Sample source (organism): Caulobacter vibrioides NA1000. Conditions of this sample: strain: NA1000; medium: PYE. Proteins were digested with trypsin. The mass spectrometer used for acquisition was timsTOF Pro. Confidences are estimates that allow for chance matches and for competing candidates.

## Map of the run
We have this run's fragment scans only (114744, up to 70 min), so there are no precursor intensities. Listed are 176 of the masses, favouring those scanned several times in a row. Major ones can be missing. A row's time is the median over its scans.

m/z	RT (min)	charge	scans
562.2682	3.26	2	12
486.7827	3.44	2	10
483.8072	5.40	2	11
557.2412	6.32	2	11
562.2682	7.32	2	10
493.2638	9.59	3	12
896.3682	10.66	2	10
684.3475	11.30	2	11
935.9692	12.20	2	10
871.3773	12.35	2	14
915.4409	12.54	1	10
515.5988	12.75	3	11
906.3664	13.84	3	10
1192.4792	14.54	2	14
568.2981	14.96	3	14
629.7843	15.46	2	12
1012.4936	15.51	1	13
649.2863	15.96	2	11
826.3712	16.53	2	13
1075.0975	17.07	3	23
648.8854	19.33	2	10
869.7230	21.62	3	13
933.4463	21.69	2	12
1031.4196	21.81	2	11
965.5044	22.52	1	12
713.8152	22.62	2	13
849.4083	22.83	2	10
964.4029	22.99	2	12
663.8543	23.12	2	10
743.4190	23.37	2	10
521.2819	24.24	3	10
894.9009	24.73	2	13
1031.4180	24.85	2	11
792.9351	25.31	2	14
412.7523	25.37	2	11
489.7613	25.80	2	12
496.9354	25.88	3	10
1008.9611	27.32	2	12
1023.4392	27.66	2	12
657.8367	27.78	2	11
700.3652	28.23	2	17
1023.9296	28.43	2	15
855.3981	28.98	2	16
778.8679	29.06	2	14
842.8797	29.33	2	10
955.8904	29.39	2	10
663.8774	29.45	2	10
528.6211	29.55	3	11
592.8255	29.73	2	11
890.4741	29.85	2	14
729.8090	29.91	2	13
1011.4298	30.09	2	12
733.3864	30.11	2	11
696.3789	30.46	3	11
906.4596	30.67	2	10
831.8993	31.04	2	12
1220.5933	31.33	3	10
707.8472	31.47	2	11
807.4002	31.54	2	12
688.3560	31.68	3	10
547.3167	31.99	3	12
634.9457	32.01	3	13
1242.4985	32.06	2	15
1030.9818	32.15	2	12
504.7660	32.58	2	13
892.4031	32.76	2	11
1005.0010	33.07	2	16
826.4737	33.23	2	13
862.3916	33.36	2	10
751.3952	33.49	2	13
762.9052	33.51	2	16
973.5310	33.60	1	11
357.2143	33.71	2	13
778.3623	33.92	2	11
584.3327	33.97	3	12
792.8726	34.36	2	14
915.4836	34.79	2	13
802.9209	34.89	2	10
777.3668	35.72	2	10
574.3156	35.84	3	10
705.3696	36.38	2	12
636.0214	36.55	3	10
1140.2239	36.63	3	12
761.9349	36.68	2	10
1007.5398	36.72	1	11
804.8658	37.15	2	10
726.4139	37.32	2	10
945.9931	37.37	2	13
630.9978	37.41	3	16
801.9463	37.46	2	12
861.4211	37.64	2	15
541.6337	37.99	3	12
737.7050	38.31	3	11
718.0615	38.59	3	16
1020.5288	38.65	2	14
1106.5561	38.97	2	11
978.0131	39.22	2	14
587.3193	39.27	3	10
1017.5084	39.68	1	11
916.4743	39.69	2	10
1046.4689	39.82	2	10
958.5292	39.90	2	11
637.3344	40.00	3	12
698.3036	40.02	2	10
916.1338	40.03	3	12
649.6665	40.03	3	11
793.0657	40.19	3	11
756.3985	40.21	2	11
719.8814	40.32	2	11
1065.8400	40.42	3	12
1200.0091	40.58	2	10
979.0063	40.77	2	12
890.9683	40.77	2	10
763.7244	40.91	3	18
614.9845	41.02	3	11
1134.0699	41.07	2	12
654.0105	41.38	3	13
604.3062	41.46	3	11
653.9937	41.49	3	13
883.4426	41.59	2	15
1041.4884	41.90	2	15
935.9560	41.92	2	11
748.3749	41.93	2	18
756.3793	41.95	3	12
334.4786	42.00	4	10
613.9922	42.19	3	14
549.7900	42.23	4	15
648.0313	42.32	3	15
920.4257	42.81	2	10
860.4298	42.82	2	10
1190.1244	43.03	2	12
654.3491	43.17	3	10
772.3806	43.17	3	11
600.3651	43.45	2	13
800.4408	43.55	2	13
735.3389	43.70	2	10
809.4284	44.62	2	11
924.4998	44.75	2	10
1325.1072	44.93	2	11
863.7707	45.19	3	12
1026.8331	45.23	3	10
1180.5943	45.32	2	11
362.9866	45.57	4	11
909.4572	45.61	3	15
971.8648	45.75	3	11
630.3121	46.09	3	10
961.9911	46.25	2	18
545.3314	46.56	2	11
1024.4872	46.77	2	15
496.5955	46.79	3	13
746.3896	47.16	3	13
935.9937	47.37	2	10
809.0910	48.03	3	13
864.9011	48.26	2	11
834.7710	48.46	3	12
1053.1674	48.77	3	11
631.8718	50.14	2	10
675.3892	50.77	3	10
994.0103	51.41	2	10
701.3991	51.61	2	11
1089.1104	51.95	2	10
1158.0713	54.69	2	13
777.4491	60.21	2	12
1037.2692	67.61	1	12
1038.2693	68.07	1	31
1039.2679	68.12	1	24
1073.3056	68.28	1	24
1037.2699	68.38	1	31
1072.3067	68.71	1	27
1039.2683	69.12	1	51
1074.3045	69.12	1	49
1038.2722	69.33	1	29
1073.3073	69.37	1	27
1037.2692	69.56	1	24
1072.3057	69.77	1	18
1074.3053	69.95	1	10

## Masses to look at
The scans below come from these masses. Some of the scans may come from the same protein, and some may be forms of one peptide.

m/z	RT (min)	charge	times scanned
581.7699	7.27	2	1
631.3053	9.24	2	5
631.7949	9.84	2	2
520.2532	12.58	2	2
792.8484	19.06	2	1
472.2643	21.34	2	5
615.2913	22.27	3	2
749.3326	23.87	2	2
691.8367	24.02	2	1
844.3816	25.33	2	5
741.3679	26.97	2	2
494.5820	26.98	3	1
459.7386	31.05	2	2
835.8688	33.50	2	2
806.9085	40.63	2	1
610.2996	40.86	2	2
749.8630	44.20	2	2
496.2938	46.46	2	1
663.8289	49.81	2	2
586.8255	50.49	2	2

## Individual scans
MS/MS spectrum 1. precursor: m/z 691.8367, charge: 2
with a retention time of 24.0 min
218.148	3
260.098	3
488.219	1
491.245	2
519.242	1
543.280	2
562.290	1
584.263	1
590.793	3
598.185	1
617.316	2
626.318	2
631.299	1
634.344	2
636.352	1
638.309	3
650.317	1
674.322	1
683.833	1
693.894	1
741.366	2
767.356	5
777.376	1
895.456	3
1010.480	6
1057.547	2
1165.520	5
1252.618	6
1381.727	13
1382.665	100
Ions assigned: y(2) (218.148) | y(5) (491.245) | y(6) (638.309) | y(7) (767.356) | y(8) (895.456) | y(9) (1010.480) | y(10)^2+ (562.290) | y(11)^2+ (590.793) | y(12)^2+ (626.318) | b(5) (488.219) | b(11) (1165.520) | y(12)-H2O^2+ (617.316) | precursor (1382.665)
First choice: MAGLDKEFSGEAK
Confidence in the match: near certain, 99%
From: Energy-dependent translational throttle protein EttA (ettA, A0A0H3CA59)

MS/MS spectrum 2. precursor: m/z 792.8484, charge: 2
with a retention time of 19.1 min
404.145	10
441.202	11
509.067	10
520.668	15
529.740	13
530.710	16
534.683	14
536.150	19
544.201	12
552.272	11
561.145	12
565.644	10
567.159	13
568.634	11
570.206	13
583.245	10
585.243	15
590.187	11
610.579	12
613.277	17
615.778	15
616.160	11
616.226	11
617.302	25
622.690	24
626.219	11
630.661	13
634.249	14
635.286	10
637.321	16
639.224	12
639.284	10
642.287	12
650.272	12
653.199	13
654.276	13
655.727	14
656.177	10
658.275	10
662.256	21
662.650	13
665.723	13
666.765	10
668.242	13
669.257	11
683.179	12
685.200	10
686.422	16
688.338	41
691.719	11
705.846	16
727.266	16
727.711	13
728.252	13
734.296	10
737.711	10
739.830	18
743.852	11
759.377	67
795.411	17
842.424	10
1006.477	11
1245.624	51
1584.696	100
Ions assigned: y(5) (617.302) | y(6) (688.338) | y(7) (759.377) | b(6) (727.266) | precursor (1584.696)
First choice: ASYEEM[+15.9949]VAAQENAR
Confidence in the match: likely, 75%
From: Energy-dependent translational throttle protein EttA (ettA, A0A0H3CA59), if the peptide is right

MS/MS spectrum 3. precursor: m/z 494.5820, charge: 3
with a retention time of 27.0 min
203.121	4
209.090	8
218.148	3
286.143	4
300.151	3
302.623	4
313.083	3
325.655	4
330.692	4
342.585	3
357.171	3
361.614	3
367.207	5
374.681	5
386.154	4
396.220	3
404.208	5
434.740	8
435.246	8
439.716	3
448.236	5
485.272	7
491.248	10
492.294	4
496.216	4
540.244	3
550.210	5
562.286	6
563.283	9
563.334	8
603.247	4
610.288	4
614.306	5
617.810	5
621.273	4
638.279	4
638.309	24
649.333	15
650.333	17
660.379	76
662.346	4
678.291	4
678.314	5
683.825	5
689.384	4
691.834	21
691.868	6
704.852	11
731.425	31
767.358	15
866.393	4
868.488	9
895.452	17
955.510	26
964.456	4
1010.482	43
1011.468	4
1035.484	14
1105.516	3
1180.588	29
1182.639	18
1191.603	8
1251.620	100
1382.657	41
Against scan 1, the neutral mass is about 99.07 Da heavier. Recurring here: scan 1's y(2), y(5), y(6), y(7), y(8), y(9) and y(10)^2+.
Ions assigned: y(2) (218.148) | y(4) (404.208) | y(5) (491.248) | y(6) (638.309) | y(7) (767.358) | y(8) (895.452) | y(8)^2+ (448.236) | y(9) (1010.482) | y(10)^2+ (562.286) | y(11) (1180.588) | y(12) (1251.620) | y(13) (1382.657) | y(13)^2+ (691.834) | y(8)-NH3^2+ (439.716) | y(12)-NH3^2+ (617.810) | a(2) (203.121)
First choice: VMAGLDKEFSGEAK
Confidence in the match: near certain, 99%
From: Energy-dependent translational throttle protein EttA (ettA, A0A0H3CA59)
Probable second peptide in the scan: GQDGAVSHAPAFLGR (3+, m/z 494.92): y(4) (492.294) | y(5) (563.334) | y(6) (660.379) | y(7) (731.425) | y(9) (955.510) | y(12) (1182.639)

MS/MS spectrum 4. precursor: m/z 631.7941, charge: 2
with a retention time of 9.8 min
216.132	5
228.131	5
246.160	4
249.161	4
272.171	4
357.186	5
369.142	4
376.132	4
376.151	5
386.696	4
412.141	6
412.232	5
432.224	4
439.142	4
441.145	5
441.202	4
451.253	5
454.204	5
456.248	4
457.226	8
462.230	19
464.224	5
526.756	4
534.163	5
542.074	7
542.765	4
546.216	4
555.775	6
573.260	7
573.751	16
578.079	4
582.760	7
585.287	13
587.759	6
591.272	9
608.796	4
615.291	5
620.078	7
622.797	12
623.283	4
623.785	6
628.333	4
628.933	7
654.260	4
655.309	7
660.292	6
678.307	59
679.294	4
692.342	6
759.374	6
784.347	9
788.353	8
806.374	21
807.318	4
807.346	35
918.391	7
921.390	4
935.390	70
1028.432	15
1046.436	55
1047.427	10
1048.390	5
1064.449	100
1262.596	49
Ions assigned: y(2) (246.160) | y(4) (462.230) | y(5) (591.272) | y(6) (678.307) | y(7) (806.374) | y(8) (935.390) | y(9) (1064.449) | b(4) (457.226) | b(5) (585.287) | y(3)-H2O (357.186) | y(5)-H2O (573.260) | y(6)-H2O (660.292) | y(7)-H2O (788.353) | y(8)-NH3 (918.391) | y(9)-H2O (1046.436) | y(9)-NH3 (1047.427) | y(10)-NH3^2+ (573.751) | b(7)-NH3 (784.347) | precursor-H2O^2+ (622.797) | precursor-NH3^2+ (623.283) | precursor-NH3^2+ 13C (623.785)
First choice: VVQ[+0.9840]EQSESEAR
Confidence in the match: very likely, 95%
From: Energy-dependent translational throttle protein EttA (ettA, A0A0H3CA59)

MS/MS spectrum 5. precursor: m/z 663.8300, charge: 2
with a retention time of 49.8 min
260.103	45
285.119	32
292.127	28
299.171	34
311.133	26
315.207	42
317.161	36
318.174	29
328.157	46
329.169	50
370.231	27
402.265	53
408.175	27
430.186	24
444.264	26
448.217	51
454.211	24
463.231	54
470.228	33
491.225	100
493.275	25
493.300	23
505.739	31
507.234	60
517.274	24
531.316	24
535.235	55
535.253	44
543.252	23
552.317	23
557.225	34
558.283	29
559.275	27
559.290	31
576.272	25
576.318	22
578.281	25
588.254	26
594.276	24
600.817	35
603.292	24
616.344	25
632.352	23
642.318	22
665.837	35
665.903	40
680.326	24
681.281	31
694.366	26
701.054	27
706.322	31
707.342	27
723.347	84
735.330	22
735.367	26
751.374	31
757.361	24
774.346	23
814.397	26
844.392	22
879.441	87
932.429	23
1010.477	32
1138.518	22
Ions assigned: y(4) (448.217) | y(5) (576.272) | y(6) (723.347) | b(3) (328.157) | b(4) (491.225) | b(6) (751.374) | b(7) (879.441) | b(8) (1010.477) | b(9) (1138.518) | y(3)-H2O (299.171) | y(6)-NH3 (706.322) | b(3)-NH3 (311.133) | a(4) (463.231) | int. FQMQ (535.235)
First choice: AQQYIFQMQGL
Confidence in the match: near certain, 99%
From: Energy-dependent translational throttle protein EttA (ettA, A0A0H3CA59)

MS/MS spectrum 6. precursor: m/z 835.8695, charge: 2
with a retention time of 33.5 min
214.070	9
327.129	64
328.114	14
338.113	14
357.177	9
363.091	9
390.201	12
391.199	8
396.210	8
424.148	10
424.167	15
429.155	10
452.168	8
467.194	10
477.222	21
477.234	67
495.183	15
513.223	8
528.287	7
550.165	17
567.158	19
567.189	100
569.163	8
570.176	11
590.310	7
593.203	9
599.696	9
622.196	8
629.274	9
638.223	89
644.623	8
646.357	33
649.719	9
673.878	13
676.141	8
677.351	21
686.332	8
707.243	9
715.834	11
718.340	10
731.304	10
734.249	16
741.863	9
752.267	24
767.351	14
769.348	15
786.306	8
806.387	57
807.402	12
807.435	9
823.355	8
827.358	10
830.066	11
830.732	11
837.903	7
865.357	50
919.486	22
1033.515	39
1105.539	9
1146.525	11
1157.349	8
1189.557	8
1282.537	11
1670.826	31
Ions assigned: y(4) (390.201) | y(5) (477.234) | y(6) (590.310) | y(7) (677.351) | y(8) (806.387) | y(9) (919.486) | y(10) (1033.515) | y(14)^2+ (715.834) | b(3) (338.113) | b(4) (452.168) | b(5) (567.189) | b(6) (638.223) | b(7) (752.267) | b(8) (865.357) | b(5)-NH3 (550.165) | b(7)-H2O (734.249) | a(4) (424.167) | precursor-NH3^2+ (827.358) | int. PND (327.129) | int. NIE (357.177)
First choice: C[+39.9949]PPNDANIESLSGGEK
Confidence in the match: likely, 70%
From: Energy-dependent translational throttle protein EttA (ettA, A0A0H3CA59), if the peptide is right

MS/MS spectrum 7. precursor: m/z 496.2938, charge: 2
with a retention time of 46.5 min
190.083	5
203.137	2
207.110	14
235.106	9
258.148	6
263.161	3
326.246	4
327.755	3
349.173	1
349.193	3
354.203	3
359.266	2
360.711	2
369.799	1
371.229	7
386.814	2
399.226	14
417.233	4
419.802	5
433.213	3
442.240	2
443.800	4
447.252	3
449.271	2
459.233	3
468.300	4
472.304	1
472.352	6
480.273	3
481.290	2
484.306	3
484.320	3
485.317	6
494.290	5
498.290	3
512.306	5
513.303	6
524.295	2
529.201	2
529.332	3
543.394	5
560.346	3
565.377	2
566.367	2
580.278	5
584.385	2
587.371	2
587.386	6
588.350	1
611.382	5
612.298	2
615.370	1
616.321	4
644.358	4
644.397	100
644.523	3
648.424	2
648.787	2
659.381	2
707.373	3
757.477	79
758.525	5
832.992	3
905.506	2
Ions assigned: y(3) (359.266) | y(4) (472.352) | y(5) (587.371) | y(6) (644.397) | y(7) (757.477) | b(2) (235.106) | a(2) (207.110) | int. LGDI (399.226)
First choice: SFLGDILVK
Confidence in the match: near certain, 99%
From: Leucine-responsive regulatory family protein PutR (putR, A0A0H3C6G2)

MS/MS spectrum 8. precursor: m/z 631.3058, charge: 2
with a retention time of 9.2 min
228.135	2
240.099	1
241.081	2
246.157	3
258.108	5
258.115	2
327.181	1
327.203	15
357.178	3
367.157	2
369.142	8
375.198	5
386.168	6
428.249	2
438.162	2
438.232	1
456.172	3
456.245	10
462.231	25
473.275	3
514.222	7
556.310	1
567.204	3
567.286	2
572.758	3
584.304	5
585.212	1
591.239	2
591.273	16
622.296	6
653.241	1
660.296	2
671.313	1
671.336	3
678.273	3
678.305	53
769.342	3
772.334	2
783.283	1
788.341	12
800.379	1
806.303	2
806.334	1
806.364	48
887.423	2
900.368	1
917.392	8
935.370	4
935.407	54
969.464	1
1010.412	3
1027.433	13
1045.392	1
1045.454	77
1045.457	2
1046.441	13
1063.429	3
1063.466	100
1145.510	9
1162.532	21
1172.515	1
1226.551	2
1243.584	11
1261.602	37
Relative to scan 4, the neutral mass is about 0.98 Da lighter. Recurring here: that scan's y(2), y(4), y(5), y(6), y(7) and y(8). Shifted by that mass: scan 4's b(4) to 456.245, b(5) to 584.304, y(9) to 1063.466.
Ions assigned: y(2) (246.157) | y(3) (375.198) | y(4) (462.231) | y(5) (591.273) | y(6) (678.305) | y(7) (806.364) | y(8) (935.407) | y(9) (1063.466) | y(10) (1162.532) | b(3) (327.203) | b(4) (456.245) | b(5) (584.304) | b(6) (671.336) | b(7) (800.379) | y(6)-H2O (660.296) | y(8)-H2O (917.392) | y(9)-H2O (1045.454) | y(9)-NH3 (1046.441) | y(10)-NH3 (1145.510) | b(4)-H2O (438.232) | a(4) (428.249) | a(5) (556.310) | precursor-H2O^2+ (622.296) | precursor (1261.602) | int. VQ (228.135) | int. QE-H2O (240.099) | int. QE (258.108) | int. VQE (357.178) | int. QEQ (386.168)
First choice: VVQEQSESEAR
Confidence in the match: near certain, 99%
From: Energy-dependent translational throttle protein EttA (ettA, A0A0H3CA59)

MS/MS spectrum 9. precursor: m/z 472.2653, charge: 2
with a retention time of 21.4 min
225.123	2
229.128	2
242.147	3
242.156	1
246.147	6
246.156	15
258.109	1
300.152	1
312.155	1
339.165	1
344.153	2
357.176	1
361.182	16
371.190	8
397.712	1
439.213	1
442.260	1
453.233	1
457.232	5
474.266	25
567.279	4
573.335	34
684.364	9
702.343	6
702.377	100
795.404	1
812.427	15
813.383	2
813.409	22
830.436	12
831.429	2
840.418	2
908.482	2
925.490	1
Ions assigned: y(2) (246.156) | y(3) (361.182) | y(4) (474.266) | y(5) (573.335) | y(6) (702.377) | y(7) (830.436) | b(2) (242.147) | b(3) (371.190) | y(2)-NH3 (229.128) | y(3)-NH3 (344.153) | y(6)-H2O (684.364) | y(7)-H2O (812.427) | y(7)-NH3 (813.409) | b(2)-NH3 (225.123) | b(4)-NH3 (453.233) | int. QE (258.109) | int. QEV-H2O (339.165) | int. QEV (357.176)
First choice: LQEVIDAR
Confidence in the match: near certain, 99%
From: Energy-dependent translational throttle protein EttA (ettA, A0A0H3CA59)

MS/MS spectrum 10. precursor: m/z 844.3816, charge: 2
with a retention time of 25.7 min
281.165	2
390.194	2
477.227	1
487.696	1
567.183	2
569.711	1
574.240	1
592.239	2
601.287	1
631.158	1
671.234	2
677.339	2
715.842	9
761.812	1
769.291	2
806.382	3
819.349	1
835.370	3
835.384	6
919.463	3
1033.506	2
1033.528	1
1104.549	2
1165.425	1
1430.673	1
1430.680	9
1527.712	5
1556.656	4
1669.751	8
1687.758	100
Ions assigned: y(4) (390.194) | y(5) (477.227) | y(7) (677.339) | y(8) (806.382) | y(9) (919.463) | y(10) (1033.506) | y(11) (1104.549) | y(14) (1430.673) | y(14)^2+ (715.842) | y(15) (1527.712) | b(7) (769.291) | y(12)-H2O^2+ (601.287) | b(5)-NH3 (567.183) | precursor-H2O^2+ (835.370)
First choice: C[+57.0215]PPNDANIESLSGGEK
Confidence in the match: near certain, 99%
From: Energy-dependent translational throttle protein EttA (ettA, A0A0H3CA59)

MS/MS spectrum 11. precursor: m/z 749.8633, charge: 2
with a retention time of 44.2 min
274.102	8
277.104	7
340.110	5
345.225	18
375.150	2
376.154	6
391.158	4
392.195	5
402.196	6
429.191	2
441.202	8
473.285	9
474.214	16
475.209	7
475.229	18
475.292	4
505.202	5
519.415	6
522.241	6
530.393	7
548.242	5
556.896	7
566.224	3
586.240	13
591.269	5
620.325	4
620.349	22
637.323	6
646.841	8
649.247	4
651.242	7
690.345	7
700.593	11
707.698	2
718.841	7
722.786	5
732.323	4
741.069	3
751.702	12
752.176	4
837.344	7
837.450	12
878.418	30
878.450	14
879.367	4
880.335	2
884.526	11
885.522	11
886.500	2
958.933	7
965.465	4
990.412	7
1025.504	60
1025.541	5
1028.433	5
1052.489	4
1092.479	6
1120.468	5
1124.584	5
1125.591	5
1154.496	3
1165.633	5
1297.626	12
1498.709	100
Ions assigned: y(3) (345.225) | y(5) (473.285) | y(6) (620.349) | y(8) (878.450) | y(9) (1025.504) | y(10) (1124.584) | b(4) (375.150) | b(5) (474.214) | b(8) (879.367) | b(11) (1154.496) | y(13)-H2O^2+ (690.345) | b(7)-H2O (732.323) | precursor (1498.709) | int. TGD (274.102) | y(10) 13C (1125.591)
First choice: TTGDVFEEFGAAVR
Confidence in the match: very likely, 90%
From: Leucine-responsive regulatory family protein PutR (putR, A0A0H3C6G2)

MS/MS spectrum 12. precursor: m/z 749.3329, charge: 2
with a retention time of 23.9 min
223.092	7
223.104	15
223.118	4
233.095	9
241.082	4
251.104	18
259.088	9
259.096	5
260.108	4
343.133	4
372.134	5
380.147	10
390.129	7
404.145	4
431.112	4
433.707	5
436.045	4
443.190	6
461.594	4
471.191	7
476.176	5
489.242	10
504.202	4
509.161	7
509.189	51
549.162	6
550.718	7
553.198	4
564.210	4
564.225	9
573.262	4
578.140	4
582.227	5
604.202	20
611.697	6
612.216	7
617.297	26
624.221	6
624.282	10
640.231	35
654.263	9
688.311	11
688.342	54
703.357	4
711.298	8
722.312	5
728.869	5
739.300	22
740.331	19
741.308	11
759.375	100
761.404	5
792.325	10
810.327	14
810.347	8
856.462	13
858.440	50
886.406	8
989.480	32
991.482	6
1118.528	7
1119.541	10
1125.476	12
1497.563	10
Ions assigned: y(4) (489.242) | y(5) (617.297) | y(6) (688.342) | y(7) (759.375) | y(8) (858.440) | y(9) (989.480) | y(10) (1118.528) | y(11)^2+ (624.282) | b(2) (251.104) | b(3) (380.147) | b(4) (509.189) | b(5) (640.231) | b(6) (739.300) | b(7) (810.327) | b(2)-H2O (233.095) | b(7)-H2O (792.325) | a(2) (223.104) | a(6) (711.298) | precursor-H2O^2+ (740.331) | int. AQEN (443.190) | int. YEEM (553.198) | y(10) 13C (1119.541)
First choice: SYEEMVAAQENAR
Confidence in the match: near certain, 99%
From: Energy-dependent translational throttle protein EttA (ettA, A0A0H3CA59)

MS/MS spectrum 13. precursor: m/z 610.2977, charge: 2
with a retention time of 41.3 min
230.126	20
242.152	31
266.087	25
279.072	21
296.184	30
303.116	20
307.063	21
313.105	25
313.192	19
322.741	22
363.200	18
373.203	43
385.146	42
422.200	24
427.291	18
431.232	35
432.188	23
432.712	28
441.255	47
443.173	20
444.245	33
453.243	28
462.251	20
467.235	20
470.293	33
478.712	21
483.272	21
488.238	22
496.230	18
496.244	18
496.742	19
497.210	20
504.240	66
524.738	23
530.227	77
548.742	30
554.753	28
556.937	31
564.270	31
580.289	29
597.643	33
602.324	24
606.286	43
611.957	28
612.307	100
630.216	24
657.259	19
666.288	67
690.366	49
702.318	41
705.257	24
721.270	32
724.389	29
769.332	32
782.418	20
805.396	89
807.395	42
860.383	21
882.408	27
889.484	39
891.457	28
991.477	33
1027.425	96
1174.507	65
Ions assigned: y(4) (462.251) | y(6) (690.366) | y(7) (805.396) | y(8) (991.477) | y(8)^2+ (496.244) | b(4) (530.227) | y(4)-H2O (444.245) | b(8)-NH3^2+ (478.712) | y(8)^2+ 13C (496.742)
First choice: DLWDIDSKVE
Confidence in the match: likely, 70%
From: Energy-dependent translational throttle protein EttA (ettA, A0A0H3CA59), if the peptide is right

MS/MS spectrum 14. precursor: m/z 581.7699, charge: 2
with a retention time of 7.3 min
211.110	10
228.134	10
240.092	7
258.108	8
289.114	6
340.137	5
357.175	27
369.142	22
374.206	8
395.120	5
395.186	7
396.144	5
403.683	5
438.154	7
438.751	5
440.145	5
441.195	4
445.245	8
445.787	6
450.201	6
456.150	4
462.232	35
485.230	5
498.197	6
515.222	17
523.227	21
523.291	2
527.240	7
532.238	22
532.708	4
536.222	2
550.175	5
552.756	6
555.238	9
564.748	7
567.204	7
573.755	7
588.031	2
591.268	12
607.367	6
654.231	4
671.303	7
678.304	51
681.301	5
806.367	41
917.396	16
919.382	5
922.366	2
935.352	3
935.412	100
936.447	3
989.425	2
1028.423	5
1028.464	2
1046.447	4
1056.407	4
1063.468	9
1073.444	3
Relative to scan 8, the neutral mass is about 99.07 Da lighter. Shared peaks include that scan's y(4), y(5), y(6), y(7), y(8) and y(9). Moved by the same mass: scan 8's b(3) to 228.134 (b(2) here), b(4) to 357.175 (b(3) here), b(5) to 485.230 (b(4) here).
Ions assigned: y(4) (462.232) | y(5) (591.268) | y(6) (678.304) | y(7) (806.367) | y(7)^2+ (403.683) | y(8) (935.412) | y(9) (1063.468) | y(9)^2+ (532.238) | b(2) (228.134) | b(3) (357.175) | b(4) (485.230) | b(8) (917.396) | y(9)-NH3 (1046.447) | y(9)-H2O^2+ (523.227) | b(2)-NH3 (211.110) | b(5)-NH3 (555.238) | int. QE (258.108)
First choice: VQEQSESEAR
Confidence in the match: near certain, 99%
From: Energy-dependent translational throttle protein EttA (ettA, A0A0H3CA59)

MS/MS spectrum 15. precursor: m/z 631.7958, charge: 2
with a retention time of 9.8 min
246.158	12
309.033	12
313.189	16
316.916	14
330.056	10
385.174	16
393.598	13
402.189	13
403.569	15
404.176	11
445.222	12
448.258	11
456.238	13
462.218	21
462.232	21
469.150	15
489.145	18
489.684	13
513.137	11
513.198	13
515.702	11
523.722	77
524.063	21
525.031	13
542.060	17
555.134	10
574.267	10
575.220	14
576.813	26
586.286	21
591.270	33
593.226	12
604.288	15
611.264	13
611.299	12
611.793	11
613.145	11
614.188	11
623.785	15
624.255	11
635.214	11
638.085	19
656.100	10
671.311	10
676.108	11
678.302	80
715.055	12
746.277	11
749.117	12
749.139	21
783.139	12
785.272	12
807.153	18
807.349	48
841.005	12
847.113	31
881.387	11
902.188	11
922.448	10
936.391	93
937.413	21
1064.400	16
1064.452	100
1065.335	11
The same precursor as scan 4 and at about the same time. A modification may sit on another residue here, which would move the fragments between the two sites. Shared peaks include scan 4's y(2), y(4), y(5), y(6) and y(9).
Ions assigned: y(2) (246.158) | y(4) (462.232) | y(5) (591.270) | y(6) (678.302) | y(7) (807.349) | y(7)^2+ (404.176) | y(8) (936.391) | y(9) (1064.452) | b(4) (456.238) | y(9)-H2O^2+ (523.722)
First choice: VVQEQ[+0.9840]SESEAR
Confidence in the match: near certain, 99%
From: Energy-dependent translational throttle protein EttA (ettA, A0A0H3CA59)

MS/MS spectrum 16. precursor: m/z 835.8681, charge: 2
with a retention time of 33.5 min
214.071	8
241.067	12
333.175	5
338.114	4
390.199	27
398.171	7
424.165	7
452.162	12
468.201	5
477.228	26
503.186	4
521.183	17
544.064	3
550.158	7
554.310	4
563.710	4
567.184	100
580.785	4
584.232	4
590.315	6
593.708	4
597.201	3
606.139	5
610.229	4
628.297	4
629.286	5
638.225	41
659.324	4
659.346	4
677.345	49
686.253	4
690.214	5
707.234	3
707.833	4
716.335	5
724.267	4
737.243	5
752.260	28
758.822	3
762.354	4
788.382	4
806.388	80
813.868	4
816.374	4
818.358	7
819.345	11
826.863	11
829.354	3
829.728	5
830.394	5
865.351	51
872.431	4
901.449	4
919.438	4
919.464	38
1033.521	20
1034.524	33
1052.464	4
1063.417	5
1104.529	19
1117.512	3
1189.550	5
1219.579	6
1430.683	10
Relative to scan 10, this peptide measures about 17.03 Da lighter. The peaks in common include scan 10's y(4), y(5), y(7), y(8), y(9), y(10) and y(14). Moved by the same mass: that scan's b(7) to 752.260.
Ions assigned: y(3) (333.175) | y(4) (390.199) | y(5) (477.228) | y(6) (590.315) | y(7) (677.345) | y(8) (806.388) | y(9) (919.464) | y(10) (1033.521) | y(12) (1219.579) | y(14) (1430.683) | b(2) (241.067) | b(3) (338.114) | b(4) (452.162) | b(5) (567.184) | b(6) (638.225) | b(7) (752.260) | b(8) (865.351) | y(7)-H2O (659.346) | y(8)-H2O (788.382) | y(9)-H2O (901.449) | b(5)-NH3 (550.158) | b(10)-H2O (1063.417) | a(4) (424.165) | a(6) (610.229) | a(7) (724.267) | precursor-H2O^2+ (826.863)
First choice: C[+39.9949]PPNDANIESLSGGEK
Confidence in the match: likely, 75%
From: Energy-dependent translational throttle protein EttA (ettA, A0A0H3CA59), if the peptide is right

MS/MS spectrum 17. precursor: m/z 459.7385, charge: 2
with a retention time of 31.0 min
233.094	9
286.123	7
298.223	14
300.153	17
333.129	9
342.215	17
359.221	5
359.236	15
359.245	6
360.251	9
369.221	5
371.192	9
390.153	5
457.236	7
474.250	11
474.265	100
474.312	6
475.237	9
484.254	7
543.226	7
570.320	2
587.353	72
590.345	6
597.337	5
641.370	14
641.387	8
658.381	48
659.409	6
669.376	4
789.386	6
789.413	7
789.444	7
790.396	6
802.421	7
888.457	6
Ions assigned: y(3) (359.236) | y(4) (474.265) | y(5) (587.353) | y(6) (658.381) | y(7) (789.444) | y(3)-NH3 (342.215) | y(4)-NH3 (457.236) | y(5)-NH3 (570.320) | y(6)-NH3 (641.370) | a(2) (233.094) | int. AID (300.153) | int. AIDA (371.192)
First choice: EMAIDALR
Confidence in the match: near certain, 99%
From: Energy-dependent translational throttle protein EttA (ettA, A0A0H3CA59)

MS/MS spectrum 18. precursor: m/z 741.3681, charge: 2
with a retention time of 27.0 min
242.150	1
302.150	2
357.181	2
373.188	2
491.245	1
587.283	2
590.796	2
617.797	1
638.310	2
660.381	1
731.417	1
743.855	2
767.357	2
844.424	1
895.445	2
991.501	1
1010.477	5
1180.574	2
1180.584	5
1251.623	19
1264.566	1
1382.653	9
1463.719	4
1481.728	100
Same neutral mass as scan 3, in a different charge state and at about the same time. The peaks in common include that scan's y(5), y(6), y(7), y(8), y(9), y(11), y(12) and y(13).
Ions assigned: y(5) (491.245) | y(6) (638.310) | y(7) (767.357) | y(8) (895.445) | y(9) (1010.477) | y(11) (1180.584) | y(11)^2+ (590.796) | y(12) (1251.623) | y(13) (1382.653) | b(3) (302.150) | b(6) (587.283) | b(8) (844.424) | b(9) (991.501) | b(12) (1264.566) | y(12)-NH3^2+ (617.797) | precursor (1481.728) | int. AGL (242.150) | int. MAGL (373.188)
First choice: VMAGLDKEFSGEAK
Confidence in the match: near certain, 99%
From: Energy-dependent translational throttle protein EttA (ettA, A0A0H3CA59)

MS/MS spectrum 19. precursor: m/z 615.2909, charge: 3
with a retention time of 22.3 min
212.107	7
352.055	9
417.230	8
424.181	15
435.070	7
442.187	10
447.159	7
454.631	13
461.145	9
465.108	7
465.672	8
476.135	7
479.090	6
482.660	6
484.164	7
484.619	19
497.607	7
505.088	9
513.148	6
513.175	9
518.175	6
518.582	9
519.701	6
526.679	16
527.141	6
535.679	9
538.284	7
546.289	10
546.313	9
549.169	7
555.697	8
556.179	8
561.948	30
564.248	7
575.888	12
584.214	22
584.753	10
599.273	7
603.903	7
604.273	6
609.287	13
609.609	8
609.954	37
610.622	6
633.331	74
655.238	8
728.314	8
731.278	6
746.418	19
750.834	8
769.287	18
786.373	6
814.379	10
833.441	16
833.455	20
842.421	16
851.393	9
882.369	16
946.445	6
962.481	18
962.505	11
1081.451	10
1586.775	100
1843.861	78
Relative to scan 10, this peptide measures about 156.10 Da heavier. Shared peaks include that scan's b(7). Moved by the same mass: scan 10's y(4) to 546.289 (y(5) here), y(5) to 633.331 (y(6) here), y(7) to 833.441 (y(8) here), y(8) to 962.481 (y(9) here), y(14) to 1586.775 (y(15) here).
Ions assigned: y(5) (546.289) | y(6) (633.331) | y(7) (746.418) | y(8) (833.441) | y(8)^2+ (417.230) | y(9) (962.481) | y(10)^2+ (538.284) | y(15) (1586.775) | y(16)^2+ (842.421) | y(16)^3+ (561.948) | b(5) (584.214) | b(6) (655.238) | b(7) (769.287) | b(8) (882.369) | precursor-H2O^3+ (609.287) | precursor-NH3^3+ (609.609) | int. PPND (424.181)
First choice: C[+57.0215]PPNDANIESLSGGEKR
Confidence in the match: near certain, 99%
From: Energy-dependent translational throttle protein EttA (ettA, A0A0H3CA59)

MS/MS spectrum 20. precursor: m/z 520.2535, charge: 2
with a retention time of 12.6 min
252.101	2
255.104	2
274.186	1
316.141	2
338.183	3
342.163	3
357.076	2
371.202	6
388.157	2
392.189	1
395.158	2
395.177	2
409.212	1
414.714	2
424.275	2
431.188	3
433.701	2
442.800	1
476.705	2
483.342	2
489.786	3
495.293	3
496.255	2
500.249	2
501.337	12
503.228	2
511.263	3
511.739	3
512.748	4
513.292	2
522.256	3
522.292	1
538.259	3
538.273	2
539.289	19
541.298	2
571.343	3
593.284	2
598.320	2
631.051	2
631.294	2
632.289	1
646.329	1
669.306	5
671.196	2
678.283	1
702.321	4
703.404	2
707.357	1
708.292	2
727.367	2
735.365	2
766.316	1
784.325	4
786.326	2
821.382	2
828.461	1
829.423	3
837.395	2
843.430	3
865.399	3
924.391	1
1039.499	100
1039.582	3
Ions assigned: y(2) (338.183) | y(3) (409.212) | y(4) (538.259) | y(5) (669.306) | y(6) (784.325) | b(3) (371.202) | b(5) (631.294) | b(5)^2+ (316.141) | b(6) (702.321) | b(7) (865.399) | y(3)-NH3 (392.189) | y(6)-H2O (766.316) | precursor-NH3^2+ (511.739) | precursor (1039.499)
First choice: VRDMEAYR
Confidence in the match: very likely, 90%
From: Leucine-responsive regulatory family protein PutR (putR, A0A0H3C6G2)

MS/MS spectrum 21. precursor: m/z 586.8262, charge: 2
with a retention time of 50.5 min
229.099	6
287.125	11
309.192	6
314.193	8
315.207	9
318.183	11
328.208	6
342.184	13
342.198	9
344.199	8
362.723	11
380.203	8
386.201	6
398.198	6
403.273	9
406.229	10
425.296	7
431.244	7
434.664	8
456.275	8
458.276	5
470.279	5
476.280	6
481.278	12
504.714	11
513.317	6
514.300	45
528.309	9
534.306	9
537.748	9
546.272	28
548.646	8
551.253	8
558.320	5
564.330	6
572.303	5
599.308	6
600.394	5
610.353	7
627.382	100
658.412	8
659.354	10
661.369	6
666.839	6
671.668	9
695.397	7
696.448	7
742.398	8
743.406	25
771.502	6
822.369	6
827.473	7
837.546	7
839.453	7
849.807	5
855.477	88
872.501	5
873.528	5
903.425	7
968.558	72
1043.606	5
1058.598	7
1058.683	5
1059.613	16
Ions assigned: y(5) (546.272) | y(6) (659.354) | b(4) (514.300) | b(5) (627.382) | b(5)^2+ (314.193) | b(5)-NH3 (610.353)
First choice: [+42.0106]-MLKVLQADGR
Confidence in the match: toss-up, 55%
From: a variant or close relative of Leucine-responsive regulatory family protein PutR (putR, A0A0H3C6G2), if the peptide is right

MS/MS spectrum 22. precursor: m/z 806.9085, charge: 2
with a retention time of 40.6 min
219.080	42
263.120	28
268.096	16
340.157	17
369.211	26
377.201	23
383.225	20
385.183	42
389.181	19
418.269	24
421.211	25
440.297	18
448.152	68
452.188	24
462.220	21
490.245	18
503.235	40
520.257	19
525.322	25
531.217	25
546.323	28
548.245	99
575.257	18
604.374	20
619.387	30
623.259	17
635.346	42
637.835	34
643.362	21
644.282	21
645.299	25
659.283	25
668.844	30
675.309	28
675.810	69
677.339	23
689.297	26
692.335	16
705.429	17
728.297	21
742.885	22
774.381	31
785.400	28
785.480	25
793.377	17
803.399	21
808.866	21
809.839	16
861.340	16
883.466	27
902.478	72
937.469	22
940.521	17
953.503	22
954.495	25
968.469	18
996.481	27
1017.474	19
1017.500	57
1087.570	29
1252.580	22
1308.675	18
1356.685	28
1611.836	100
Ions assigned: y(4) (418.269) | y(5) (546.323) | y(11) (1356.685) | y(12)^2+ (742.885) | b(3) (385.183) | b(4) (548.245) | b(10) (1252.580) | b(4)-NH3 (531.217)
First choice: [+57.0215]-AQQYIFQMQGLTK
Confidence in the match: very likely, 90%
From: Energy-dependent translational throttle protein EttA (ettA, A0A0H3CA59)

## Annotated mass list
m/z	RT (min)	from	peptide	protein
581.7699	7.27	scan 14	VQEQSESEAR	ettA
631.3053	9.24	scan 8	VVQEQSESEAR	ettA
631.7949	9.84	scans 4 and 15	VVQEQ[+0.9840]SESEAR	ettA
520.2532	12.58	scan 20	VRDMEAYR	putR
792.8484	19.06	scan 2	ASYEEM[+15.9949]VAAQENAR (uncertain)	ettA, if the peptide is right
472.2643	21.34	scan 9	LQEVIDAR	ettA
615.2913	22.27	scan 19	C[+57.0215]PPNDANIESLSGGEKR	ettA
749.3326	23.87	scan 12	SYEEMVAAQENAR	ettA
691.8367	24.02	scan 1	MAGLDKEFSGEAK	ettA
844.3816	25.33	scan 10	C[+57.0215]PPNDANIESLSGGEK	ettA
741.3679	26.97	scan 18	VMAGLDKEFSGEAK	ettA
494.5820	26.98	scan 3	VMAGLDKEFSGEAK	ettA
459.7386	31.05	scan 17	EMAIDALR	ettA
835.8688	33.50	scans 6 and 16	C[+39.9949]PPNDANIESLSGGEK (uncertain)	ettA, if the peptide is right
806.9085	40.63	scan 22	[+57.0215]-AQQYIFQMQGLTK	ettA
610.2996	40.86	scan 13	DLWDIDSKVE (uncertain)	ettA, if the peptide is right
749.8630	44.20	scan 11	TTGDVFEEFGAAVR	putR
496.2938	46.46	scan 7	SFLGDILVK	putR
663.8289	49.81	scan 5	AQQYIFQMQGL	ettA
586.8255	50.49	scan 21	[+42.0106]-MLKVLQADGR (uncertain)	a variant or close relative of putR, if the peptide is right

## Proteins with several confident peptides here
- Scans 1, 3, 4, 5, 8, 9, 10, 12, 14, 15, 17, 18, 19 and 22: 11 peptides of Energy-dependent translational throttle protein EttA (ettA, A0A0H3CA59). These scans cover residues 2-14, 52-65, 126-133, 143-167, 253-263 and 291-303 of its 555 residues. Scans 2, 6, 13 and 16 may belong here too.
- Scans 7, 11 and 20: 3 peptides of Leucine-responsive regulatory family protein PutR (putR, A0A0H3C6G2). These scans cover residues 79-92 and 115-131 of its 155 residues. Scan 21 may belong here too.